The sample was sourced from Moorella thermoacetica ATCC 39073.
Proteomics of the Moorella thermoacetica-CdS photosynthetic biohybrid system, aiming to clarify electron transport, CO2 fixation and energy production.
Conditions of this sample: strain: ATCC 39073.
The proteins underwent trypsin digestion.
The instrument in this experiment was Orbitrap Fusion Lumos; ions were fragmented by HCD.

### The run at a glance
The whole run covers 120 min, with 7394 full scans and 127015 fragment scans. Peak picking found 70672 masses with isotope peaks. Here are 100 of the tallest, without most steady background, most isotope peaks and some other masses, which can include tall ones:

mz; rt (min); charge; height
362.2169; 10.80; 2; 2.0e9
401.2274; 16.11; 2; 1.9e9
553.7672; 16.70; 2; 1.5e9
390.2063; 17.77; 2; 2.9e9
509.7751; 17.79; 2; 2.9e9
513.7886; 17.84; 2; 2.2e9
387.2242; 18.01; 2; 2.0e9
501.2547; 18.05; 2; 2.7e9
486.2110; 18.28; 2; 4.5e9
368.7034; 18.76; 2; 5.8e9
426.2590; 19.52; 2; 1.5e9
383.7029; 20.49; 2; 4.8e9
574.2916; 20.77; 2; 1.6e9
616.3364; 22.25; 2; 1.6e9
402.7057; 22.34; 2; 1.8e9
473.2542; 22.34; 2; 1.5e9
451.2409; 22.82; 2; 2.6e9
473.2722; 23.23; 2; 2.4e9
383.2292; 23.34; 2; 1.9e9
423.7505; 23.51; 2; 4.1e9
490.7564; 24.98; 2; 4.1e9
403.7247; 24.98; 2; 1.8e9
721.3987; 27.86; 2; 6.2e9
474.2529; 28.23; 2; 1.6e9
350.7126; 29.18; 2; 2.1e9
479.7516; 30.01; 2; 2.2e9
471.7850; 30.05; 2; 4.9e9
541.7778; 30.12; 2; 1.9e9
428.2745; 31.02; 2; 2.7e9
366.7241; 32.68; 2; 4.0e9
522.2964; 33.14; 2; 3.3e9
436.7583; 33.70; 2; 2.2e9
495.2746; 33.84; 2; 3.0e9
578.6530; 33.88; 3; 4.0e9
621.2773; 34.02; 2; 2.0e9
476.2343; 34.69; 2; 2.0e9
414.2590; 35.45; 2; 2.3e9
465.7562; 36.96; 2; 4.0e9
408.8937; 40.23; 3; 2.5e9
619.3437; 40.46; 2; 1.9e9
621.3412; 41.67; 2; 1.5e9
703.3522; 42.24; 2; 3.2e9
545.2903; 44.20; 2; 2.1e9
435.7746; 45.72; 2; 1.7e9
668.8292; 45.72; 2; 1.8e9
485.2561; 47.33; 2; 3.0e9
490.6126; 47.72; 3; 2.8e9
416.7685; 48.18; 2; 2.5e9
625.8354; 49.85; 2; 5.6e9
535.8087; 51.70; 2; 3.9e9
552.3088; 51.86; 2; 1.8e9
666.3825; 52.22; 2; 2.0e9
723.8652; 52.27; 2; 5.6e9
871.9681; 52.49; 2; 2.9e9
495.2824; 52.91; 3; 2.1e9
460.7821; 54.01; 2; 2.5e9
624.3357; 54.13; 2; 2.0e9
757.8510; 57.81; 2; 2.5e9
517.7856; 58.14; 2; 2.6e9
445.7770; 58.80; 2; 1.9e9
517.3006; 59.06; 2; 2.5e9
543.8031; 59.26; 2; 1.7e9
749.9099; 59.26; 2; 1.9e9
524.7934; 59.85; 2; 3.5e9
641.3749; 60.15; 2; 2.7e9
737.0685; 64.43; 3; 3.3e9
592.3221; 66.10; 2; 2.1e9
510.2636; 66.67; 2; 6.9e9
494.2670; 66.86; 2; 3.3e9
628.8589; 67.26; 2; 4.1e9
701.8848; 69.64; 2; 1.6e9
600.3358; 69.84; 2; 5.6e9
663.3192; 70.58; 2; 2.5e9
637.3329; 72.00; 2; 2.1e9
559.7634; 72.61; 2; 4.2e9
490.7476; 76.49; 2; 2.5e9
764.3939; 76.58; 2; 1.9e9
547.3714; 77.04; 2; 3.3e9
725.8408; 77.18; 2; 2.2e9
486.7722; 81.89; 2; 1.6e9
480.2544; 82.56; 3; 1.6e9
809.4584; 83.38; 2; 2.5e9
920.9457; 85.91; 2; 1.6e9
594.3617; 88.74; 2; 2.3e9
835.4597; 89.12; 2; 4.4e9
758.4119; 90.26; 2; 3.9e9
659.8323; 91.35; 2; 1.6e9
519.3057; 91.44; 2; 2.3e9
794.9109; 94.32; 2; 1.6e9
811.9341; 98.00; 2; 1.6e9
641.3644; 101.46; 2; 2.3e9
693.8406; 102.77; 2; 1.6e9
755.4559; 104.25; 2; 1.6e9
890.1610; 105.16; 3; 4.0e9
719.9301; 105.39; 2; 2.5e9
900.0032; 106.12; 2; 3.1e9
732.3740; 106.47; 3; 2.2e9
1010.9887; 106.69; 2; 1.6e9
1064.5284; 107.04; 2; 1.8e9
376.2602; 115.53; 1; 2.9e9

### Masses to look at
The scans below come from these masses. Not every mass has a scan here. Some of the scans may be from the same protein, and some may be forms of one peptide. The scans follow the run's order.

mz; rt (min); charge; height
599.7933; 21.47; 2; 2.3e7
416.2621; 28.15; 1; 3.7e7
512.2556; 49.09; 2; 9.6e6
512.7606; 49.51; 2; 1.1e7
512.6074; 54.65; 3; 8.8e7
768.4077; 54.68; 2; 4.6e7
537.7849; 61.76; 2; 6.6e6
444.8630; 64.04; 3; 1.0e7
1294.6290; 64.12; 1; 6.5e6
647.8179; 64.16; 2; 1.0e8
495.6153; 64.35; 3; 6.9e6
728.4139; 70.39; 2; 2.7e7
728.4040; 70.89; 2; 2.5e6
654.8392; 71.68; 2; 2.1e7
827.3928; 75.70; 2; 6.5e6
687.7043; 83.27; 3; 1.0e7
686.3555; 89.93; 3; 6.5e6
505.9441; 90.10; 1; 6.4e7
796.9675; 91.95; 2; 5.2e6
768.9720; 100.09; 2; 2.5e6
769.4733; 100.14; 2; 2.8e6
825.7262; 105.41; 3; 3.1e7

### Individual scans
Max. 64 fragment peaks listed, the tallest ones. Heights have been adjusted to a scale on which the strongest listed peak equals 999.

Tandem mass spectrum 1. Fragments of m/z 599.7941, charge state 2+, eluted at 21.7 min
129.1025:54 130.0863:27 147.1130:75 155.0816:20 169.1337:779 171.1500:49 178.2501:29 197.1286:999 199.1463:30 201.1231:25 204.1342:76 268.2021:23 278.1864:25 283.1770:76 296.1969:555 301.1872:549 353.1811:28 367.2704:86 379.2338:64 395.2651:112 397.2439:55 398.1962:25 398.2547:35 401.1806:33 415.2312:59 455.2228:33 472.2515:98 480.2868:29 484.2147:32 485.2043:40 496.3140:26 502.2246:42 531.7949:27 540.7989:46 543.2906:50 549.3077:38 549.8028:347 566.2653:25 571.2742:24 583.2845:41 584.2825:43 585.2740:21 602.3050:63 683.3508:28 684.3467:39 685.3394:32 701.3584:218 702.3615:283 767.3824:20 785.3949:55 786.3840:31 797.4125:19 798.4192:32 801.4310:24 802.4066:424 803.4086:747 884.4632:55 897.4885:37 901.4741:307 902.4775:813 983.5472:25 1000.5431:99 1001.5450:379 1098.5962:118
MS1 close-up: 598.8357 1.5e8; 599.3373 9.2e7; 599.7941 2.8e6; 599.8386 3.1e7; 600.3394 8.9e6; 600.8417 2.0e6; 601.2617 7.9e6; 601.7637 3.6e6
Candidate sequences: not identified
Several fragments fit a peptide of similar m/z: VPVVTTGAGNPGK/2 at m/z 598.84, with 147.1130 -> y1, 197.1286 -> b2, 204.1342 -> y2, 296.1969 -> b3, 301.1872 -> y3, 395.2651 -> b4, 415.2312 -> y4, 472.2515 -> y5, 496.3140 -> b5, 543.2906 -> y6, 701.3584 -> y8, 802.4066 -> y9, 901.4741 -> y10, 1000.5431 -> y11

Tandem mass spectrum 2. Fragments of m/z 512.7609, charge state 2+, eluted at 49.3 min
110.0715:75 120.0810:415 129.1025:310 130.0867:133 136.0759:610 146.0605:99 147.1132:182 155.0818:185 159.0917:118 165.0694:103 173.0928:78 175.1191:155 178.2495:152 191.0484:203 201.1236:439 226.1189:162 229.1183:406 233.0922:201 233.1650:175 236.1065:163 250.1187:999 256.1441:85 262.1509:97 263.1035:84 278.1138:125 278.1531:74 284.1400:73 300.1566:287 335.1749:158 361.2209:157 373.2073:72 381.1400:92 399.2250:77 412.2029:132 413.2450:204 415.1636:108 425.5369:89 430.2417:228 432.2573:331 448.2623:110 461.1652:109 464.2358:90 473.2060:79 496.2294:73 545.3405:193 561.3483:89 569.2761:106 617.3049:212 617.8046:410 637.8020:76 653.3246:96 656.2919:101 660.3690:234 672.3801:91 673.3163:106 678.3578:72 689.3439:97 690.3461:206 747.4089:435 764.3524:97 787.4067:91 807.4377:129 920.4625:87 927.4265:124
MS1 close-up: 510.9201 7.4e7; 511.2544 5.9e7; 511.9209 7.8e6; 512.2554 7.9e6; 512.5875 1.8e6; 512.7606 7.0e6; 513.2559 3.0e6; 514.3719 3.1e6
Candidate sequences:
* ESFDLAVSR isolated at M+1 [99%]
Fragment assignments: 120.0810 -> imm F, 175.1191 -> y1, 262.1509 -> y2, 361.2209 -> y3, 432.2573 -> y4, 461.1652 -> b4-H2O, 545.3405 -> y5, 660.3690 -> y6, 807.4377 -> y7

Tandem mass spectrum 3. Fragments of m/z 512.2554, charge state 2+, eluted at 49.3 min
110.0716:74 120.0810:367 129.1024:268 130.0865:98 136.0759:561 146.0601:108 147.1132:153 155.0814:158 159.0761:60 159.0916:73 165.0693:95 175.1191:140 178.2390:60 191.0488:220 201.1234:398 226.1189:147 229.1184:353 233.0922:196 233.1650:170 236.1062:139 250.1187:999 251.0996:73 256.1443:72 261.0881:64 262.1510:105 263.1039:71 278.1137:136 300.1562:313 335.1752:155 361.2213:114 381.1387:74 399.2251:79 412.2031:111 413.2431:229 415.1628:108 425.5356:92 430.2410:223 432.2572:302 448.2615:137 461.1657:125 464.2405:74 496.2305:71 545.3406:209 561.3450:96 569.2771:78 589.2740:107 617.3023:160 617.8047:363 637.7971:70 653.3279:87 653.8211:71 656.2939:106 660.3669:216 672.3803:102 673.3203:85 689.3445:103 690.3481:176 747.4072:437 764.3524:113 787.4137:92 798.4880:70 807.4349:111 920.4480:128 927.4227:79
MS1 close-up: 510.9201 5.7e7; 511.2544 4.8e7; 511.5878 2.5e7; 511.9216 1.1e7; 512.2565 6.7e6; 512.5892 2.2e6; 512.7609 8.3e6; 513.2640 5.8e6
Candidate sequences:
* ESFDLAVSR [90%]
Fragment assignments: 120.0810 -> imm F, 175.1191 -> y1, 262.1510 -> y2, 361.2213 -> y3, 432.2572 -> y4, 461.1657 -> b4-H2O, 545.3406 -> y5, 660.3669 -> y6, 807.4349 -> y7

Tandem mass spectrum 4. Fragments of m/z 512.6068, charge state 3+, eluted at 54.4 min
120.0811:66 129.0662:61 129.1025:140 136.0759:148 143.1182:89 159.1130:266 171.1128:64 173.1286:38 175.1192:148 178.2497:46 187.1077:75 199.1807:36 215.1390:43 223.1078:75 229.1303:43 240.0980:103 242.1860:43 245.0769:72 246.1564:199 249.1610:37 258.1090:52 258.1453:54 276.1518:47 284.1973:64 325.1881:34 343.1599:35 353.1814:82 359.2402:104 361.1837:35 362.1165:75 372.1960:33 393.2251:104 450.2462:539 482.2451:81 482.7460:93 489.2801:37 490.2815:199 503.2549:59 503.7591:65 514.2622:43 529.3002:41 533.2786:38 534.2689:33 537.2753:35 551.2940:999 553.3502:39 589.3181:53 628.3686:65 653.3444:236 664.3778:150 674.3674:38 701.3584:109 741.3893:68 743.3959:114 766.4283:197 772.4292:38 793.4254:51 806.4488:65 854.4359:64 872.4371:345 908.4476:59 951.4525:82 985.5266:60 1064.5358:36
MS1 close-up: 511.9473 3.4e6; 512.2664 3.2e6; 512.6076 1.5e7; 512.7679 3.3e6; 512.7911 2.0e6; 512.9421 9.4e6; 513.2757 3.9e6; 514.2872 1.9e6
Candidate sequences:
* LKGETVDEITGFAR [98%]
Fragment assignments: 120.0811 -> imm F, 175.1192 -> y1, 215.1390 -> internal IT, 229.1303 -> y2-NH3, 242.1860 -> b2, 245.0769 -> internal DE, 246.1564 -> y2, 276.1518 -> y5 2+, 372.1960 -> b7 2+, 393.2251 -> y3, 450.2462 -> y4, 529.3002 -> b5, 533.2786 -> y5-H2O, 534.2689 -> y5-NH3, 551.2940 -> y5, 628.3686 -> b6, 664.3778 -> y6, 743.3959 -> b7, 793.4254 -> y7, 854.4359 -> b8-H2O, 872.4371 -> b8, 908.4476 -> y8, 985.5266 -> b9
Likely co-fragmented peptide: EQLYMAIR/2 at m/z 512.27, with 258.1090 -> b2, 359.2402 -> y3, 490.2815 -> y4, 653.3444 -> y5, 766.4283 -> y6

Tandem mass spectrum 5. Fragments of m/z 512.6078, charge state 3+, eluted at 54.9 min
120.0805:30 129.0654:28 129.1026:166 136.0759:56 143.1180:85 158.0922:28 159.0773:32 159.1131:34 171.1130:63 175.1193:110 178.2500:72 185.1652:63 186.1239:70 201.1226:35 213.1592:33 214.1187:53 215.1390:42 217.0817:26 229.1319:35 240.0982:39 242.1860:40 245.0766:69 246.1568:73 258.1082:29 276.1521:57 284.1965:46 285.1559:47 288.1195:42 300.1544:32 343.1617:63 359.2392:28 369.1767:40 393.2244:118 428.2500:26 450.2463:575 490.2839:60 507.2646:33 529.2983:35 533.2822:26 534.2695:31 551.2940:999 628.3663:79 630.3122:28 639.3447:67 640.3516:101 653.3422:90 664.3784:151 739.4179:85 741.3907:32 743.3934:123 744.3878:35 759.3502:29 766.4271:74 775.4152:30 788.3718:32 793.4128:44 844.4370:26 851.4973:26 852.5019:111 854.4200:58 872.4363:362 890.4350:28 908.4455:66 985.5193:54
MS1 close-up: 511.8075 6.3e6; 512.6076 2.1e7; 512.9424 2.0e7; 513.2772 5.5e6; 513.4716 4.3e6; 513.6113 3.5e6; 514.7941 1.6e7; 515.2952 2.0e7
The same precursor as scan 4 and at about the same time. The peaks in common include scan 4's y2, y3, y4, y5, y5 2+, y6, y7 and y8.
Candidate sequences:
* LKGETVDEITGFAR [95%]
Fragment assignments: 120.0805 -> imm F, 158.0922 -> y1-NH3, 159.0773 -> internal TG, 175.1193 -> y1, 186.1239 -> internal KG, 201.1226 -> internal TV, 215.1390 -> internal IT, 217.0817 -> internal DE-CO, 229.1319 -> y2-NH3, 242.1860 -> b2, 245.0766 -> internal DE, 246.1568 -> y2, 276.1521 -> y5 2+, 288.1195 -> internal GET, 393.2244 -> y3, 428.2500 -> b4, 450.2463 -> y4, 529.2983 -> b5, 533.2822 -> y5-H2O, 534.2695 -> y5-NH3, 551.2940 -> y5, 628.3663 -> b6, 664.3784 -> y6, 743.3934 -> b7, 775.4152 -> y7-H2O, 793.4128 -> y7, 844.4370 -> a8, 854.4200 -> b8-H2O, 872.4363 -> b8, 890.4350 -> y8-H2O, 908.4455 -> y8, 985.5193 -> b9
Likely co-fragmented peptide: EQLYMAIR/2 at m/z 512.27, with 258.1082 -> b2, 359.2392 -> y3, 490.2839 -> y4, 653.3422 -> y5, 766.4271 -> y6

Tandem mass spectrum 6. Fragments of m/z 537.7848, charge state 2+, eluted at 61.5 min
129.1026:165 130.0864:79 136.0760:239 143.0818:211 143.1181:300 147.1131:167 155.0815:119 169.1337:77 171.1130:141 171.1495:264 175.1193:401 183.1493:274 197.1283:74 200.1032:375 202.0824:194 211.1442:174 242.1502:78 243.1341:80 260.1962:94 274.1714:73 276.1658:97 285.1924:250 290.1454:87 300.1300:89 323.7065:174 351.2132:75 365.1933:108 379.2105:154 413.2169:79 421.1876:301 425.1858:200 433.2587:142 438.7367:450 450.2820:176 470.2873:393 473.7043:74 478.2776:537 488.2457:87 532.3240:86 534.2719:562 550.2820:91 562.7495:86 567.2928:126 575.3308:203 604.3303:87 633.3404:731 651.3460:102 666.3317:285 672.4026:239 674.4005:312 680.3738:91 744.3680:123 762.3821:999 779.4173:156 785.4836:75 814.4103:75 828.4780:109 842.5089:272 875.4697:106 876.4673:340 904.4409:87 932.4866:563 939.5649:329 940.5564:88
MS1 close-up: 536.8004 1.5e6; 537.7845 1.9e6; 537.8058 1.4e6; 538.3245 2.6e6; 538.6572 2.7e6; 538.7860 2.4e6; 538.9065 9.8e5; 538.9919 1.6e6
Candidate sequences:
* AAGLEVIMDR [99%]
Fragment assignments: 143.0818 -> b2, 175.1193 -> y1, 200.1032 -> b3, 290.1454 -> y2, 421.1876 -> y3, 534.2719 -> y4, 633.3404 -> y5, 744.3680 -> y6-H2O, 762.3821 -> y6, 875.4697 -> y7, 932.4866 -> y8
Likely co-fragmented peptide: LGAHVPVPGINNAILK/3 at m/z 538.32, with 147.1131 -> y1, 171.1130 -> b2, 242.1502 -> b3, 260.1962 -> y2, 379.2105 -> b4, 478.2776 -> b5, 575.3308 -> b6, 672.4026 -> y6, 674.4005 -> b7, 828.4780 -> b9, 842.5089 -> y8, 939.5649 -> y9

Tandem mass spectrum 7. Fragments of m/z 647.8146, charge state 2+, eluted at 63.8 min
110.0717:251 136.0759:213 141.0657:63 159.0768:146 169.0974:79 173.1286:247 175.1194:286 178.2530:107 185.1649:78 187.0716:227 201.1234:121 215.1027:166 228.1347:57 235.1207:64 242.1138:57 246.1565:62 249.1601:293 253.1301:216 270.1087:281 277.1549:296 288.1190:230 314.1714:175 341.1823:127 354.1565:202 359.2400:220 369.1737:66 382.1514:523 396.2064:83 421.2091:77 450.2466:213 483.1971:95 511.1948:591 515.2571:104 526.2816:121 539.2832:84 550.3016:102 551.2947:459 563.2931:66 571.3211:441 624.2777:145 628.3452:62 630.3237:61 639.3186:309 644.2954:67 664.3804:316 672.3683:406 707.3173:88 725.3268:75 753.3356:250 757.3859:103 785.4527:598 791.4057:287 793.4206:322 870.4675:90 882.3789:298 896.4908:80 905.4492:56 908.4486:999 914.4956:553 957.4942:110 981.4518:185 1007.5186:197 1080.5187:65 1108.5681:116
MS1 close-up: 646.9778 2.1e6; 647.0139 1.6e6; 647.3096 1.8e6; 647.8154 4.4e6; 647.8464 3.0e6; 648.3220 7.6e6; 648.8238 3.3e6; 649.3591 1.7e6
Compared with scan 4, this peptide measures about 241.18 Da lighter. Recurring here: that scan's y1, y2, y4, y5, y6, y7 and y8. Shifted by that mass: scan 4's b5 to 288.1190 (b3 here).
Candidate sequences:
* GETVDEITGFAR [90%]
Fragment assignments: 159.0768 -> a2, 175.1194 -> y1, 187.0716 -> b2, 246.1565 -> y2, 270.1087 -> b3-H2O, 288.1190 -> b3, 369.1737 -> b4-H2O, 450.2466 -> y4, 551.2947 -> y5, 664.3804 -> y6, 793.4206 -> y7, 908.4486 -> y8, 1007.5186 -> y9, 1108.5681 -> y10

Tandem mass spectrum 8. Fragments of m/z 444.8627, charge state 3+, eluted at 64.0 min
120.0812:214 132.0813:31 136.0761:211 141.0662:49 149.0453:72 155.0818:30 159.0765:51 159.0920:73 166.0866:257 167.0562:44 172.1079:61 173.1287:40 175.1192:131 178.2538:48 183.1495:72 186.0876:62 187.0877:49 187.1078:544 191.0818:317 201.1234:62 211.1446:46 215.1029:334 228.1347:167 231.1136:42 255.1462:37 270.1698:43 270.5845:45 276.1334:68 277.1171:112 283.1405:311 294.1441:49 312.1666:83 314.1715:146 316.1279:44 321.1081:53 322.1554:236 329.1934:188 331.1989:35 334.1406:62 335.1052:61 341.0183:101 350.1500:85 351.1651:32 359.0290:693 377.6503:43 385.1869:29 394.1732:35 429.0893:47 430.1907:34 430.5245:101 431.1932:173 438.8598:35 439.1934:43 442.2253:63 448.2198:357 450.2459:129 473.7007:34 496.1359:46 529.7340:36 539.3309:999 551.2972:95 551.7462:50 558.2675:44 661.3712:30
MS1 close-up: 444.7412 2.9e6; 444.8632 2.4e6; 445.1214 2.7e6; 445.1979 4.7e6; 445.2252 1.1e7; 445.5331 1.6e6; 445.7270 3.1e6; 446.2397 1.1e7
Candidate sequences:
* GETVDEITGFAR + a calcium ion in place of two protons (+37.947 Da) (site open) [40%]
Fragment assignments: 120.0812 -> imm F, 159.0765 -> a2, 175.1192 -> y1, 438.8598 -> p-H2O 3+, 439.1934 -> p-NH3 3+, 450.2459 -> y4, 473.7007 -> y8 2+, 551.2972 -> y5

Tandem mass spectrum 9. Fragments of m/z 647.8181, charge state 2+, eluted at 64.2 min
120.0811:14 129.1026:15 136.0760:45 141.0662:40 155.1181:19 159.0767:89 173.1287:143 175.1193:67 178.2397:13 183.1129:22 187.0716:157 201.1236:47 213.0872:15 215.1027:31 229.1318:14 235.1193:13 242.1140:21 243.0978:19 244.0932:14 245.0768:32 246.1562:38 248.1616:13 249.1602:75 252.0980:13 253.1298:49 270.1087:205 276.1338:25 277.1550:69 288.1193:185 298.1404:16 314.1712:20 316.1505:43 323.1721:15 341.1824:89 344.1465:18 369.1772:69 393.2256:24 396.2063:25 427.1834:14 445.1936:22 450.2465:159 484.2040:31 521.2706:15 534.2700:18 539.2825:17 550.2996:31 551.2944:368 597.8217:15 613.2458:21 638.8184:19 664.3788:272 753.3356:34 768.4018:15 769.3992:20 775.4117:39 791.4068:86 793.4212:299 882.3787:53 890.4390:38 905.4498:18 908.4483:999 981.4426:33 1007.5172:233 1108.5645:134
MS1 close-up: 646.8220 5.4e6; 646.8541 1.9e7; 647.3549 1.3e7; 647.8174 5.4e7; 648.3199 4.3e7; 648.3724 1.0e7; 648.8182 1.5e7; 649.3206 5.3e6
The same precursor as scan 7 and at about the same time. The peaks in common include scan 7's y2, y4, y5, y6, y7, y8, y9 and y10.
Candidate sequences:
* GETVDEITGFAR [99%]
Fragment assignments: 120.0811 -> imm F, 159.0767 -> a2, 173.1287 -> internal TV-CO, 175.1193 -> y1, 183.1129 -> internal TV-H2O, 187.0716 -> b2, 201.1236 -> internal TV, 215.1027 -> internal VD, 229.1318 -> y2-NH3, 245.0768 -> internal DE, 246.1562 -> y2, 270.1087 -> b3-H2O, 276.1338 -> internal GFA, 288.1193 -> b3, 298.1404 -> internal TVD-H2O, 316.1505 -> internal TVD, 344.1465 -> internal VDE, 369.1772 -> b4-H2O, 393.2256 -> y3, 445.1936 -> internal ETVD, 450.2465 -> y4, 484.2040 -> b5-H2O, 534.2700 -> y5-NH3, 551.2944 -> y5, 613.2458 -> b6-H2O, 638.8184 -> p-H2O 2+, 664.3788 -> y6, 775.4117 -> y7-H2O, 793.4212 -> y7, 890.4390 -> y8-H2O, 908.4483 -> y8, 1007.5172 -> y9, 1108.5645 -> y10

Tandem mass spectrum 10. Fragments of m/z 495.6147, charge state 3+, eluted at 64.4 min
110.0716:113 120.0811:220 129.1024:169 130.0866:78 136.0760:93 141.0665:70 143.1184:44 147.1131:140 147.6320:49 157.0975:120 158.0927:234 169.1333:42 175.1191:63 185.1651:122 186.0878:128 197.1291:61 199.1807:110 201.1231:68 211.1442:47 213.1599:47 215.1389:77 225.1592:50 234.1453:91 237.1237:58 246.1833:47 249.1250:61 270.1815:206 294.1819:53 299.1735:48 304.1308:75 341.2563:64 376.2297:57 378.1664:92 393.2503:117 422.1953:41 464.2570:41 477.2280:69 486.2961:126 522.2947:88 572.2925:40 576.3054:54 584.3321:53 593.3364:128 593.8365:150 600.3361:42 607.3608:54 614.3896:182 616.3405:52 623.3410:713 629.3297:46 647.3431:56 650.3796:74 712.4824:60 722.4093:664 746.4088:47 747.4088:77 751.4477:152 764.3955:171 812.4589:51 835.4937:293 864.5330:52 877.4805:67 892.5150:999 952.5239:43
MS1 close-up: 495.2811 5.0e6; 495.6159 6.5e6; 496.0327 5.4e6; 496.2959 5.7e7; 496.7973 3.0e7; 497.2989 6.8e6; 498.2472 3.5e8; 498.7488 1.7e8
Candidate sequences:
* NAIGTYLHGPLLSK isolated at M+1 [99%]
Fragment assignments: 110.0716 -> imm H, 129.1024 -> y1-H2O, 130.0866 -> y1-NH3, 136.0760 -> imm Y, 147.1131 -> y1, 158.0927 -> a2, 186.0878 -> b2, 234.1453 -> y2, 270.1815 -> y5-H2O 2+, 299.1735 -> b3, 376.2297 -> y7 2+, 584.3321 -> y11-H2O 2+, 593.3364 -> y11 2+, 593.8365 -> y11 2+ isotope, 614.3896 -> y6, 751.4477 -> y7, 864.5330 -> y8

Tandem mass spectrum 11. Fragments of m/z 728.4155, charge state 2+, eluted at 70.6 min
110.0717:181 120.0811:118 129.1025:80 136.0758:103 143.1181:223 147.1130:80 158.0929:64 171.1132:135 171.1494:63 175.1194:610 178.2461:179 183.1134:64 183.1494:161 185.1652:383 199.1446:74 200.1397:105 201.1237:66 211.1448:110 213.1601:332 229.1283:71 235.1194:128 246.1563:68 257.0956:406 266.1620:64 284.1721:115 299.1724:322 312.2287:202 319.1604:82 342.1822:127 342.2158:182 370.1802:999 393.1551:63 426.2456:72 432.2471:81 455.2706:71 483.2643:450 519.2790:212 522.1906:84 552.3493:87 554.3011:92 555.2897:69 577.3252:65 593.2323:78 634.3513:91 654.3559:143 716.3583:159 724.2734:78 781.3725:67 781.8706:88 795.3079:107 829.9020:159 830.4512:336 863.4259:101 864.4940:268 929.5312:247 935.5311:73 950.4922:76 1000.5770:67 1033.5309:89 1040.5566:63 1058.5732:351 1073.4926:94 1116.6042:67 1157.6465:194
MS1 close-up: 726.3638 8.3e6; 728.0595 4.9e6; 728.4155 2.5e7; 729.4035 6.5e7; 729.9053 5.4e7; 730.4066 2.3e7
Candidate sequences:
* GIQVEVTPISLGDK [90%]
Fragment assignments: 129.1025 -> y1-H2O, 143.1181 -> a2, 147.1130 -> y1, 171.1132 -> b2, 299.1724 -> b3, 319.1604 -> y3, 432.2471 -> y4, 519.2790 -> y5, 634.3513 -> y12-H2O 2+, 929.5312 -> y9, 1040.5566 -> y10-H2O, 1058.5732 -> y10, 1157.6465 -> y11

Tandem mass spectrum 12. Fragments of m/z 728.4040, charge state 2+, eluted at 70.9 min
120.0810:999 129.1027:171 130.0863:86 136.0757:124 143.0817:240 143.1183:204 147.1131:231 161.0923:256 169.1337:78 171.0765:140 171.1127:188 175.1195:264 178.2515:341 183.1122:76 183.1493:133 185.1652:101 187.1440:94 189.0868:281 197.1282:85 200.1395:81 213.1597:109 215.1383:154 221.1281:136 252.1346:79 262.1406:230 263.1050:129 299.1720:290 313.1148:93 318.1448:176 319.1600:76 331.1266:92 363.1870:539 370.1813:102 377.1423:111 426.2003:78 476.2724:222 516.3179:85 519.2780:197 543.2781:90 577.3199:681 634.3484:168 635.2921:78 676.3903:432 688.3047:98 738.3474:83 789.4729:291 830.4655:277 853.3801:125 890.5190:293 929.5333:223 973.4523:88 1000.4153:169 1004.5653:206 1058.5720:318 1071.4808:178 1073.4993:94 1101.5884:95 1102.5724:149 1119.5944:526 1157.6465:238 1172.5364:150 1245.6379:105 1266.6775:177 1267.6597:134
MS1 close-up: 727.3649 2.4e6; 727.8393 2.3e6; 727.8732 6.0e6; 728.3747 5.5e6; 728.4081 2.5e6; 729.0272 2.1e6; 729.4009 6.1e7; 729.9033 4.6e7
Same precursor as scan 11 and at about the same time. Recurring here: scan 11's b2, b3, y1, y3, y5, y9, y10 and y11.
Candidate sequences:
* GIQVEVTPISLGDK [99%]
Fragment assignments: 129.1027 -> y1-H2O, 130.0863 -> y1-NH3, 143.1183 -> a2, 147.1131 -> y1, 171.1127 -> b2, 262.1406 -> y2, 299.1720 -> b3, 319.1600 -> y3, 519.2780 -> y5, 634.3484 -> y12-H2O 2+, 830.4655 -> y8, 929.5333 -> y9, 1058.5720 -> y10, 1157.6465 -> y11

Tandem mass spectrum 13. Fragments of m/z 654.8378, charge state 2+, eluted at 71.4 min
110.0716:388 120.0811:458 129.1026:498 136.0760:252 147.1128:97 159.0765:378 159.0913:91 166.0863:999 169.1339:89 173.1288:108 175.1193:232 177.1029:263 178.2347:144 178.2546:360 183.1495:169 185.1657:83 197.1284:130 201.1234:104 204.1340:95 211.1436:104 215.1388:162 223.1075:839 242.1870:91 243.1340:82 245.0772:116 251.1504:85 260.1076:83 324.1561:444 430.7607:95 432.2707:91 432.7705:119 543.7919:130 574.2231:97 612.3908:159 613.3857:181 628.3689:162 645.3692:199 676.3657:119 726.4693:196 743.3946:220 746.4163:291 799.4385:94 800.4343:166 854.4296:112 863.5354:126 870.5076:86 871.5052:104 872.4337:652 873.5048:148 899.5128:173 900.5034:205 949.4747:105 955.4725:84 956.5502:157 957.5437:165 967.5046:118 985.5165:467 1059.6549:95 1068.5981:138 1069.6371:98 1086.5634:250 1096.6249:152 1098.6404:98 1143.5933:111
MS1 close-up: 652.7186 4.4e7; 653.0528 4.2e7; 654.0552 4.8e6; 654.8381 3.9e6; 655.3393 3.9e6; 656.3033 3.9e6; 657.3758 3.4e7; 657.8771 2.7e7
Relative to scan 4, the neutral mass is about 227.14 Da lighter. Recurring here: scan 4's b2, b6, b7, b8 and b9. Shifted by that mass: that scan's y3 to 166.0863 (y1 here), y4 to 223.1075 (y2 here), y5 to 324.1561 (y3 here).
Candidate sequences:
* LKGETVDEITGF [98%]
Fragment assignments: 120.0811 -> imm F, 166.0863 -> y1, 223.1075 -> y2, 242.1870 -> b2, 324.1561 -> y3, 543.7919 -> b10 2+, 628.3689 -> b6, 743.3946 -> b7, 854.4296 -> b8-H2O, 872.4337 -> b8, 967.5046 -> b9-H2O, 985.5165 -> b9, 1086.5634 -> b10, 1143.5933 -> b11

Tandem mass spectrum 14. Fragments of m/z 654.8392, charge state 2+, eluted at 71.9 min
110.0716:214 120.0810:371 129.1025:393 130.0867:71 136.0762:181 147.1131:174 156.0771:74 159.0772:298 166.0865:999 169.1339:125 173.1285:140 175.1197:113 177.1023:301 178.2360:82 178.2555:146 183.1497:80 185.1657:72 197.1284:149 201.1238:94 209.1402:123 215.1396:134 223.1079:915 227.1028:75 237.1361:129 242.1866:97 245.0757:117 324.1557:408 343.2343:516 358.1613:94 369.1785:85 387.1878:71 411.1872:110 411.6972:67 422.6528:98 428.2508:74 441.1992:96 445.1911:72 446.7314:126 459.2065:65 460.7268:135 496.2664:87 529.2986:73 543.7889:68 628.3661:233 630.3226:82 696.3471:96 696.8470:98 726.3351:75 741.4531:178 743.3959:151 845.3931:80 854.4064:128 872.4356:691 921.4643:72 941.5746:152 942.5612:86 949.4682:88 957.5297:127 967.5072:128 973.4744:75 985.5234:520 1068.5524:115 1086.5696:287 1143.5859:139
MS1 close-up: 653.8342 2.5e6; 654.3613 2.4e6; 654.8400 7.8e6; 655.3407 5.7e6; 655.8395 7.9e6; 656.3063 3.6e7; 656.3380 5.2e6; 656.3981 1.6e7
The same precursor as scan 13. The peaks in common include that scan's b8, b9, b10, b10 2+, b11, y1, y2 and y3.
Candidate sequences:
* LKGETVDEITGF [99%]
Fragment assignments: 120.0810 -> imm F, 159.0772 -> internal TG, 166.0865 -> y1, 173.1285 -> internal TV-CO, 197.1284 -> internal IT-H2O, 201.1238 -> internal TV, 215.1396 -> internal IT, 223.1079 -> y2, 242.1866 -> b2, 245.0757 -> internal DE, 324.1557 -> y3, 358.1613 -> internal DEI, 387.1878 -> internal GETV, 428.2508 -> b4, 445.1911 -> internal ETVD, 459.2065 -> internal DEIT, 529.2986 -> b5, 543.7889 -> b10 2+, 628.3661 -> b6, 743.3959 -> b7, 872.4356 -> b8, 957.5297 -> a9, 967.5072 -> b9-H2O, 985.5234 -> b9, 1068.5524 -> b10-H2O, 1086.5696 -> b10, 1143.5859 -> b11

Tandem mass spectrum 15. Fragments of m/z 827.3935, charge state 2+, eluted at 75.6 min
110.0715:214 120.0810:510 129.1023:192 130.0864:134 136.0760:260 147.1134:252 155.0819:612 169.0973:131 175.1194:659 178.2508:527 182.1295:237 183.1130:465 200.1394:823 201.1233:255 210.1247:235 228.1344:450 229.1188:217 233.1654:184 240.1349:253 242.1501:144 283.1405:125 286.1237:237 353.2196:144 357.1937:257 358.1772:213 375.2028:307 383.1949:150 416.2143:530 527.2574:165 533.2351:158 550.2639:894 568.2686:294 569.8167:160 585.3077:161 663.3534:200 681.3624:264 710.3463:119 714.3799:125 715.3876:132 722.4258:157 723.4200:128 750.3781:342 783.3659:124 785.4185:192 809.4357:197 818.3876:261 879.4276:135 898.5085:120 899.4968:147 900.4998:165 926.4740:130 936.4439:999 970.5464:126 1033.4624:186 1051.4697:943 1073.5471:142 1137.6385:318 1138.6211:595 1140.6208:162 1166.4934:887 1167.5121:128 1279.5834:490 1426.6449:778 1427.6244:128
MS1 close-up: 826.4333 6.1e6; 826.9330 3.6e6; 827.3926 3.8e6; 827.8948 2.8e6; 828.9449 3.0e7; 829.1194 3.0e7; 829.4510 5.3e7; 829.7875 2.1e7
Candidate sequences:
* QVFLDDGESLPYDR [99%]
Fragment assignments: 120.0810 -> imm F, 136.0760 -> imm Y, 175.1194 -> y1, 183.1130 -> internal SL-H2O, 200.1394 -> a2, 201.1233 -> internal SL, 210.1247 -> b2-H2O, 228.1344 -> b2, 357.1937 -> b3-H2O, 358.1772 -> b3-NH3, 375.2028 -> b3, 533.2351 -> y4-NH3, 550.2639 -> y4, 585.3077 -> b5-H2O, 663.3534 -> y5, 750.3781 -> y6, 818.3876 -> p-H2O 2+, 879.4276 -> y7, 936.4439 -> y8, 1033.4624 -> y9-H2O, 1051.4697 -> y9, 1166.4934 -> y10, 1279.5834 -> y11, 1426.6449 -> y12
Likely co-fragmented peptide: VEPGMPAALAGLQPGDK/2 at m/z 825.93, with 147.1134 -> y1, 229.1188 -> b2, 383.1949 -> b4, 416.2143 -> y4, 714.3799 -> y7, 785.4185 -> y8

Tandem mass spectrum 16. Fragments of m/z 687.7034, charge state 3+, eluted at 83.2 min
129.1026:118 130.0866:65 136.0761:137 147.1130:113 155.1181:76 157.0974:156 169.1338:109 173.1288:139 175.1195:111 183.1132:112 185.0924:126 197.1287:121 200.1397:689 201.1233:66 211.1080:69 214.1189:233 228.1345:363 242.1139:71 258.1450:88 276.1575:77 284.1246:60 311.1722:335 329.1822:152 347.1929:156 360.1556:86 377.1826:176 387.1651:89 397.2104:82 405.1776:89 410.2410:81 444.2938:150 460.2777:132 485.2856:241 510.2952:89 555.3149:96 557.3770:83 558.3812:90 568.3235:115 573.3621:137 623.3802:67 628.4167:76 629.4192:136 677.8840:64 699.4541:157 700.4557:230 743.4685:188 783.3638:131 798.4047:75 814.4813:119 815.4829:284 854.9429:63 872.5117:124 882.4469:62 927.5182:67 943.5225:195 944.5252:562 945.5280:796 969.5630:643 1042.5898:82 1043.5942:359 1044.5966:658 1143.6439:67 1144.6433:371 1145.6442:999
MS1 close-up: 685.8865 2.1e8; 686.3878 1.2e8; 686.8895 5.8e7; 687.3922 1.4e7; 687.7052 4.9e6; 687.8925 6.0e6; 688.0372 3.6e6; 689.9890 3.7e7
Candidate sequences:
* GVPVIWLQEGVVHEEAAAR isolated at M+1 [40%]
Fragment assignments: 129.1026 -> a2, 157.0974 -> b2, 175.1195 -> y1, 783.3638 -> y7, 882.4469 -> y8

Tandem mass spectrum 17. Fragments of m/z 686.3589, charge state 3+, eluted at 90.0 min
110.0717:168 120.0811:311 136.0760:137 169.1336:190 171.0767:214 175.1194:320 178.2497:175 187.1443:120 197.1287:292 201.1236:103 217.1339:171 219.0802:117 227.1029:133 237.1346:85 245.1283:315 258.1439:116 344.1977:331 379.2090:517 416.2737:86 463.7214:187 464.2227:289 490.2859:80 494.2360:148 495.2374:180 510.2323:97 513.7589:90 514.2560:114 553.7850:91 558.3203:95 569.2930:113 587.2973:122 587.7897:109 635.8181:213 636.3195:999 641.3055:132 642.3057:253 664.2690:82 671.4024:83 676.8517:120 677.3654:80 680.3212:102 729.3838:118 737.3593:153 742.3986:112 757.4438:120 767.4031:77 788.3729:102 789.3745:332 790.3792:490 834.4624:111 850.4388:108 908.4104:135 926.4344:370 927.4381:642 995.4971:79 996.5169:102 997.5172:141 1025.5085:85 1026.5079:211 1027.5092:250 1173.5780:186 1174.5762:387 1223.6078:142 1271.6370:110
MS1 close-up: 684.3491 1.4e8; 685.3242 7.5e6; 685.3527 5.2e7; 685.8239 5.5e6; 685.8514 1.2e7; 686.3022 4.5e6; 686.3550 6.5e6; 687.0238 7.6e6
Candidate sequences:
* LHLGHLYPEFLNLYGDR [98%]
Fragment assignments: 110.0717 -> imm H, 120.0811 -> imm F, 136.0760 -> imm Y, 175.1194 -> y1, 510.2323 -> y4, 558.3203 -> b5, 671.4024 -> b6, 737.3593 -> y6, 834.4624 -> b7, 850.4388 -> y7, 997.5172 -> y8, 1223.6078 -> y10

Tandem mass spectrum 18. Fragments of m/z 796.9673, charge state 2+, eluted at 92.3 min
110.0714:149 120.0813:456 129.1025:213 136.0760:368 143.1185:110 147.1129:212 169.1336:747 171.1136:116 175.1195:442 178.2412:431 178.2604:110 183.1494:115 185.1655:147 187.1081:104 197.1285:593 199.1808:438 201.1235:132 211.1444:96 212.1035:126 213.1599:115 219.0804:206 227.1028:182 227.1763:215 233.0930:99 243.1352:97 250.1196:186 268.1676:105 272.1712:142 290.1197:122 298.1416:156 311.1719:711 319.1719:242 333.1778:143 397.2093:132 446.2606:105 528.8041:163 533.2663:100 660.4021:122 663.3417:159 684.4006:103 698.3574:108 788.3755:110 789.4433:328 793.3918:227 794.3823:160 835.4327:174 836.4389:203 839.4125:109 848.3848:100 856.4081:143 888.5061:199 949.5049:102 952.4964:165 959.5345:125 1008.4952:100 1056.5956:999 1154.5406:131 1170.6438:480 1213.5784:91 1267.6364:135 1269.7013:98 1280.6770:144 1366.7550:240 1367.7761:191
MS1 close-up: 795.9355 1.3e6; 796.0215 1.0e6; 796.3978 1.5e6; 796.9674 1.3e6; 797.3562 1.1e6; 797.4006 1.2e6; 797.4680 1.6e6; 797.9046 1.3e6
Candidate sequences:
* IIPVNPAVETILGEK [99%]
Fragment assignments: 129.1025 -> y1-H2O, 147.1129 -> y1, 199.1808 -> a2, 227.1763 -> b2, 268.1676 -> internal PAV, 311.1719 -> internal PVN, 333.1778 -> y3, 397.2093 -> internal PAVE, 446.2606 -> y4, 528.8041 -> y10 2+, 660.4021 -> y6, 789.4433 -> y7, 888.5061 -> y8, 959.5345 -> y9, 1056.5956 -> y10, 1170.6438 -> y11, 1269.7013 -> y12, 1366.7550 -> y13

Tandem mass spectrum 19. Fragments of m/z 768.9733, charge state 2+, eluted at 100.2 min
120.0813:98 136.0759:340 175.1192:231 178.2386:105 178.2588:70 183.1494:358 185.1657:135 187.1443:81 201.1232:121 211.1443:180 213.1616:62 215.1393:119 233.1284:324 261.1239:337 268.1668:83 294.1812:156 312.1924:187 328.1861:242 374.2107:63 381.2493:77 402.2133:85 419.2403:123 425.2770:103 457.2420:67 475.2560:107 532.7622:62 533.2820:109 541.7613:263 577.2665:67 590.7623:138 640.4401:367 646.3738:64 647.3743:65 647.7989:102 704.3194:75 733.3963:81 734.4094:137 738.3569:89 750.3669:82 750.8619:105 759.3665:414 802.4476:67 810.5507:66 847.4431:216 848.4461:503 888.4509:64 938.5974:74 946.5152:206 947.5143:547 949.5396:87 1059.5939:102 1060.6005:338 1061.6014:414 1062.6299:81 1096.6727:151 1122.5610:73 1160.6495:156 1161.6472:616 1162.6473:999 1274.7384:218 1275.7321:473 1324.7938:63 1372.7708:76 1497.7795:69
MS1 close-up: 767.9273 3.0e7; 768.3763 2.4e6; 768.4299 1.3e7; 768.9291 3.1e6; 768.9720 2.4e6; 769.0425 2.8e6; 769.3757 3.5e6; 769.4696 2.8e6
Candidate sequences:
* VIDIGTGAGIPGLILK [90%]
Fragment assignments: 185.1657 -> a2, 213.1616 -> b2, 328.1861 -> b3, 640.4401 -> y6, 810.5507 -> y8, 938.5974 -> y10, 1096.6727 -> y12, 1324.7938 -> y14
Likely co-fragmented peptide: YPITLVNSINPFR/2 at m/z 767.43, with 175.1192 -> y1, 261.1239 -> b2, 374.2107 -> b3, 419.2403 -> y3, 475.2560 -> b4, 533.2820 -> y4, 733.3963 -> y6, 847.4431 -> y7, 946.5152 -> y8, 1059.5939 -> y9, 1160.6495 -> y10

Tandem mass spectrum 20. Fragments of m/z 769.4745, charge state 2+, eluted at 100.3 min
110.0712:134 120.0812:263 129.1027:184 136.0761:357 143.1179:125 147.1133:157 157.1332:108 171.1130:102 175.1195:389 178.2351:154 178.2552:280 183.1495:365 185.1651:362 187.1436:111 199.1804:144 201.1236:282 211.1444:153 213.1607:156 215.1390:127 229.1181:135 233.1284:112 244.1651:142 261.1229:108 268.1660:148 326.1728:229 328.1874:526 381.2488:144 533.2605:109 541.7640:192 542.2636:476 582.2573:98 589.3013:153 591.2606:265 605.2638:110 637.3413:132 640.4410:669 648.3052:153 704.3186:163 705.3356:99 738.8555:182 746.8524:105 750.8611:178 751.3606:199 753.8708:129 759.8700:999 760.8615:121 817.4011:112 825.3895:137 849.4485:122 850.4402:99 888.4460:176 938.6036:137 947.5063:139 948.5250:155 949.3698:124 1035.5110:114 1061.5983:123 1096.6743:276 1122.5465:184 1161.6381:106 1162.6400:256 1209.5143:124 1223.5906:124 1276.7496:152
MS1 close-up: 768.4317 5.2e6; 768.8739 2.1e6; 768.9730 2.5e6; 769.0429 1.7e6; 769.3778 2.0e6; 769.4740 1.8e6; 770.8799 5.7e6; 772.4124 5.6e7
Candidate sequences:
* VIDIGTGAGIPGLILK isolated at M+1 [80%]
Fragment assignments: 129.1027 -> y1-H2O, 147.1133 -> y1, 185.1651 -> a2, 213.1607 -> b2, 328.1874 -> b3, 640.4410 -> y6, 938.6036 -> y10, 1096.6743 -> y12

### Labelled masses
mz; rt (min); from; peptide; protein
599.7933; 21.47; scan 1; unlabelled; -
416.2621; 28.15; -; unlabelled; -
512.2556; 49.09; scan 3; ESFDLAVSR; rsmG
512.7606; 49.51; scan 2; ESFDLAVSR isolated at M+1; rsmG
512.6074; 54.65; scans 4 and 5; LKGETVDEITGFAR; trpD
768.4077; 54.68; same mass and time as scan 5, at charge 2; LKGETVDEITGFAR; trpD
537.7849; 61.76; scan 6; AAGLEVIMDR; CoA-binding protein (Q2RFT6)
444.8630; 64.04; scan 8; GETVDEITGFAR and a calcium ion in place of two protons (+37.947 Da), position not fixed by the fragments (only a guess); trpD, if the peptide is right
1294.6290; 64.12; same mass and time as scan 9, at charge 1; GETVDEITGFAR; trpD
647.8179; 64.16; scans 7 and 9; GETVDEITGFAR; trpD
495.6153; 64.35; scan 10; NAIGTYLHGPLLSK isolated at M+1; gatD
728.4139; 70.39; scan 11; GIQVEVTPISLGDK; gatD
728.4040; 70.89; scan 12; GIQVEVTPISLGDK; gatD
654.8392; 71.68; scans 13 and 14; LKGETVDEITGF; trpD
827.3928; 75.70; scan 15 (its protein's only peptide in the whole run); QVFLDDGESLPYDR; padH (rests on one peptide)
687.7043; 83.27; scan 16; GVPVIWLQEGVVHEEAAAR isolated at M+1 (only a guess); CoA-binding protein (Q2RFT6), if the peptide is right
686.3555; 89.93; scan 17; LHLGHLYPEFLNLYGDR; gatD
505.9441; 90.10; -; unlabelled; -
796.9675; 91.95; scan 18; IIPVNPAVETILGEK; CoA-binding protein (Q2RFT6)
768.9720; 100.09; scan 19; VIDIGTGAGIPGLILK; rsmG
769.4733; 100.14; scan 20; VIDIGTGAGIPGLILK isolated at M+1 (uncertain); rsmG, if the peptide is right
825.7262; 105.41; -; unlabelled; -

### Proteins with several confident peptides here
- Scans 2, 3 and 19: 2 peptides of Ribosomal RNA small subunit methyltransferase G (rsmG, Q2RFJ0). These scans cover residues 75-90 and 141-149 of its 240 residues. Scan 20 may belong here too.
- Scans 4, 5, 7, 9, 13 and 14: 3 peptides of Anthranilate phosphoribosyltransferase (trpD, A0A1D7XAZ0, Neomoorella thermoacetica). These scans cover residues 46-59 of its 339 residues. Scan 8 may belong here too.
- Scans 6 and 18: 2 peptides of CoA-binding protein (Moth_2421, Q2RFT6). These scans cover residues 36-50 and 108-117 of its 130 residues. Scan 16 may belong here too.
- Scans 10, 11, 12 and 17: 3 peptides of Lipid II isoglutaminyl synthase (glutamine-hydrolyzing) subunit GatD (gatD, Q2RJS9). These scans cover residues 3-19, 33-46 and 185-198 of its 246 residues.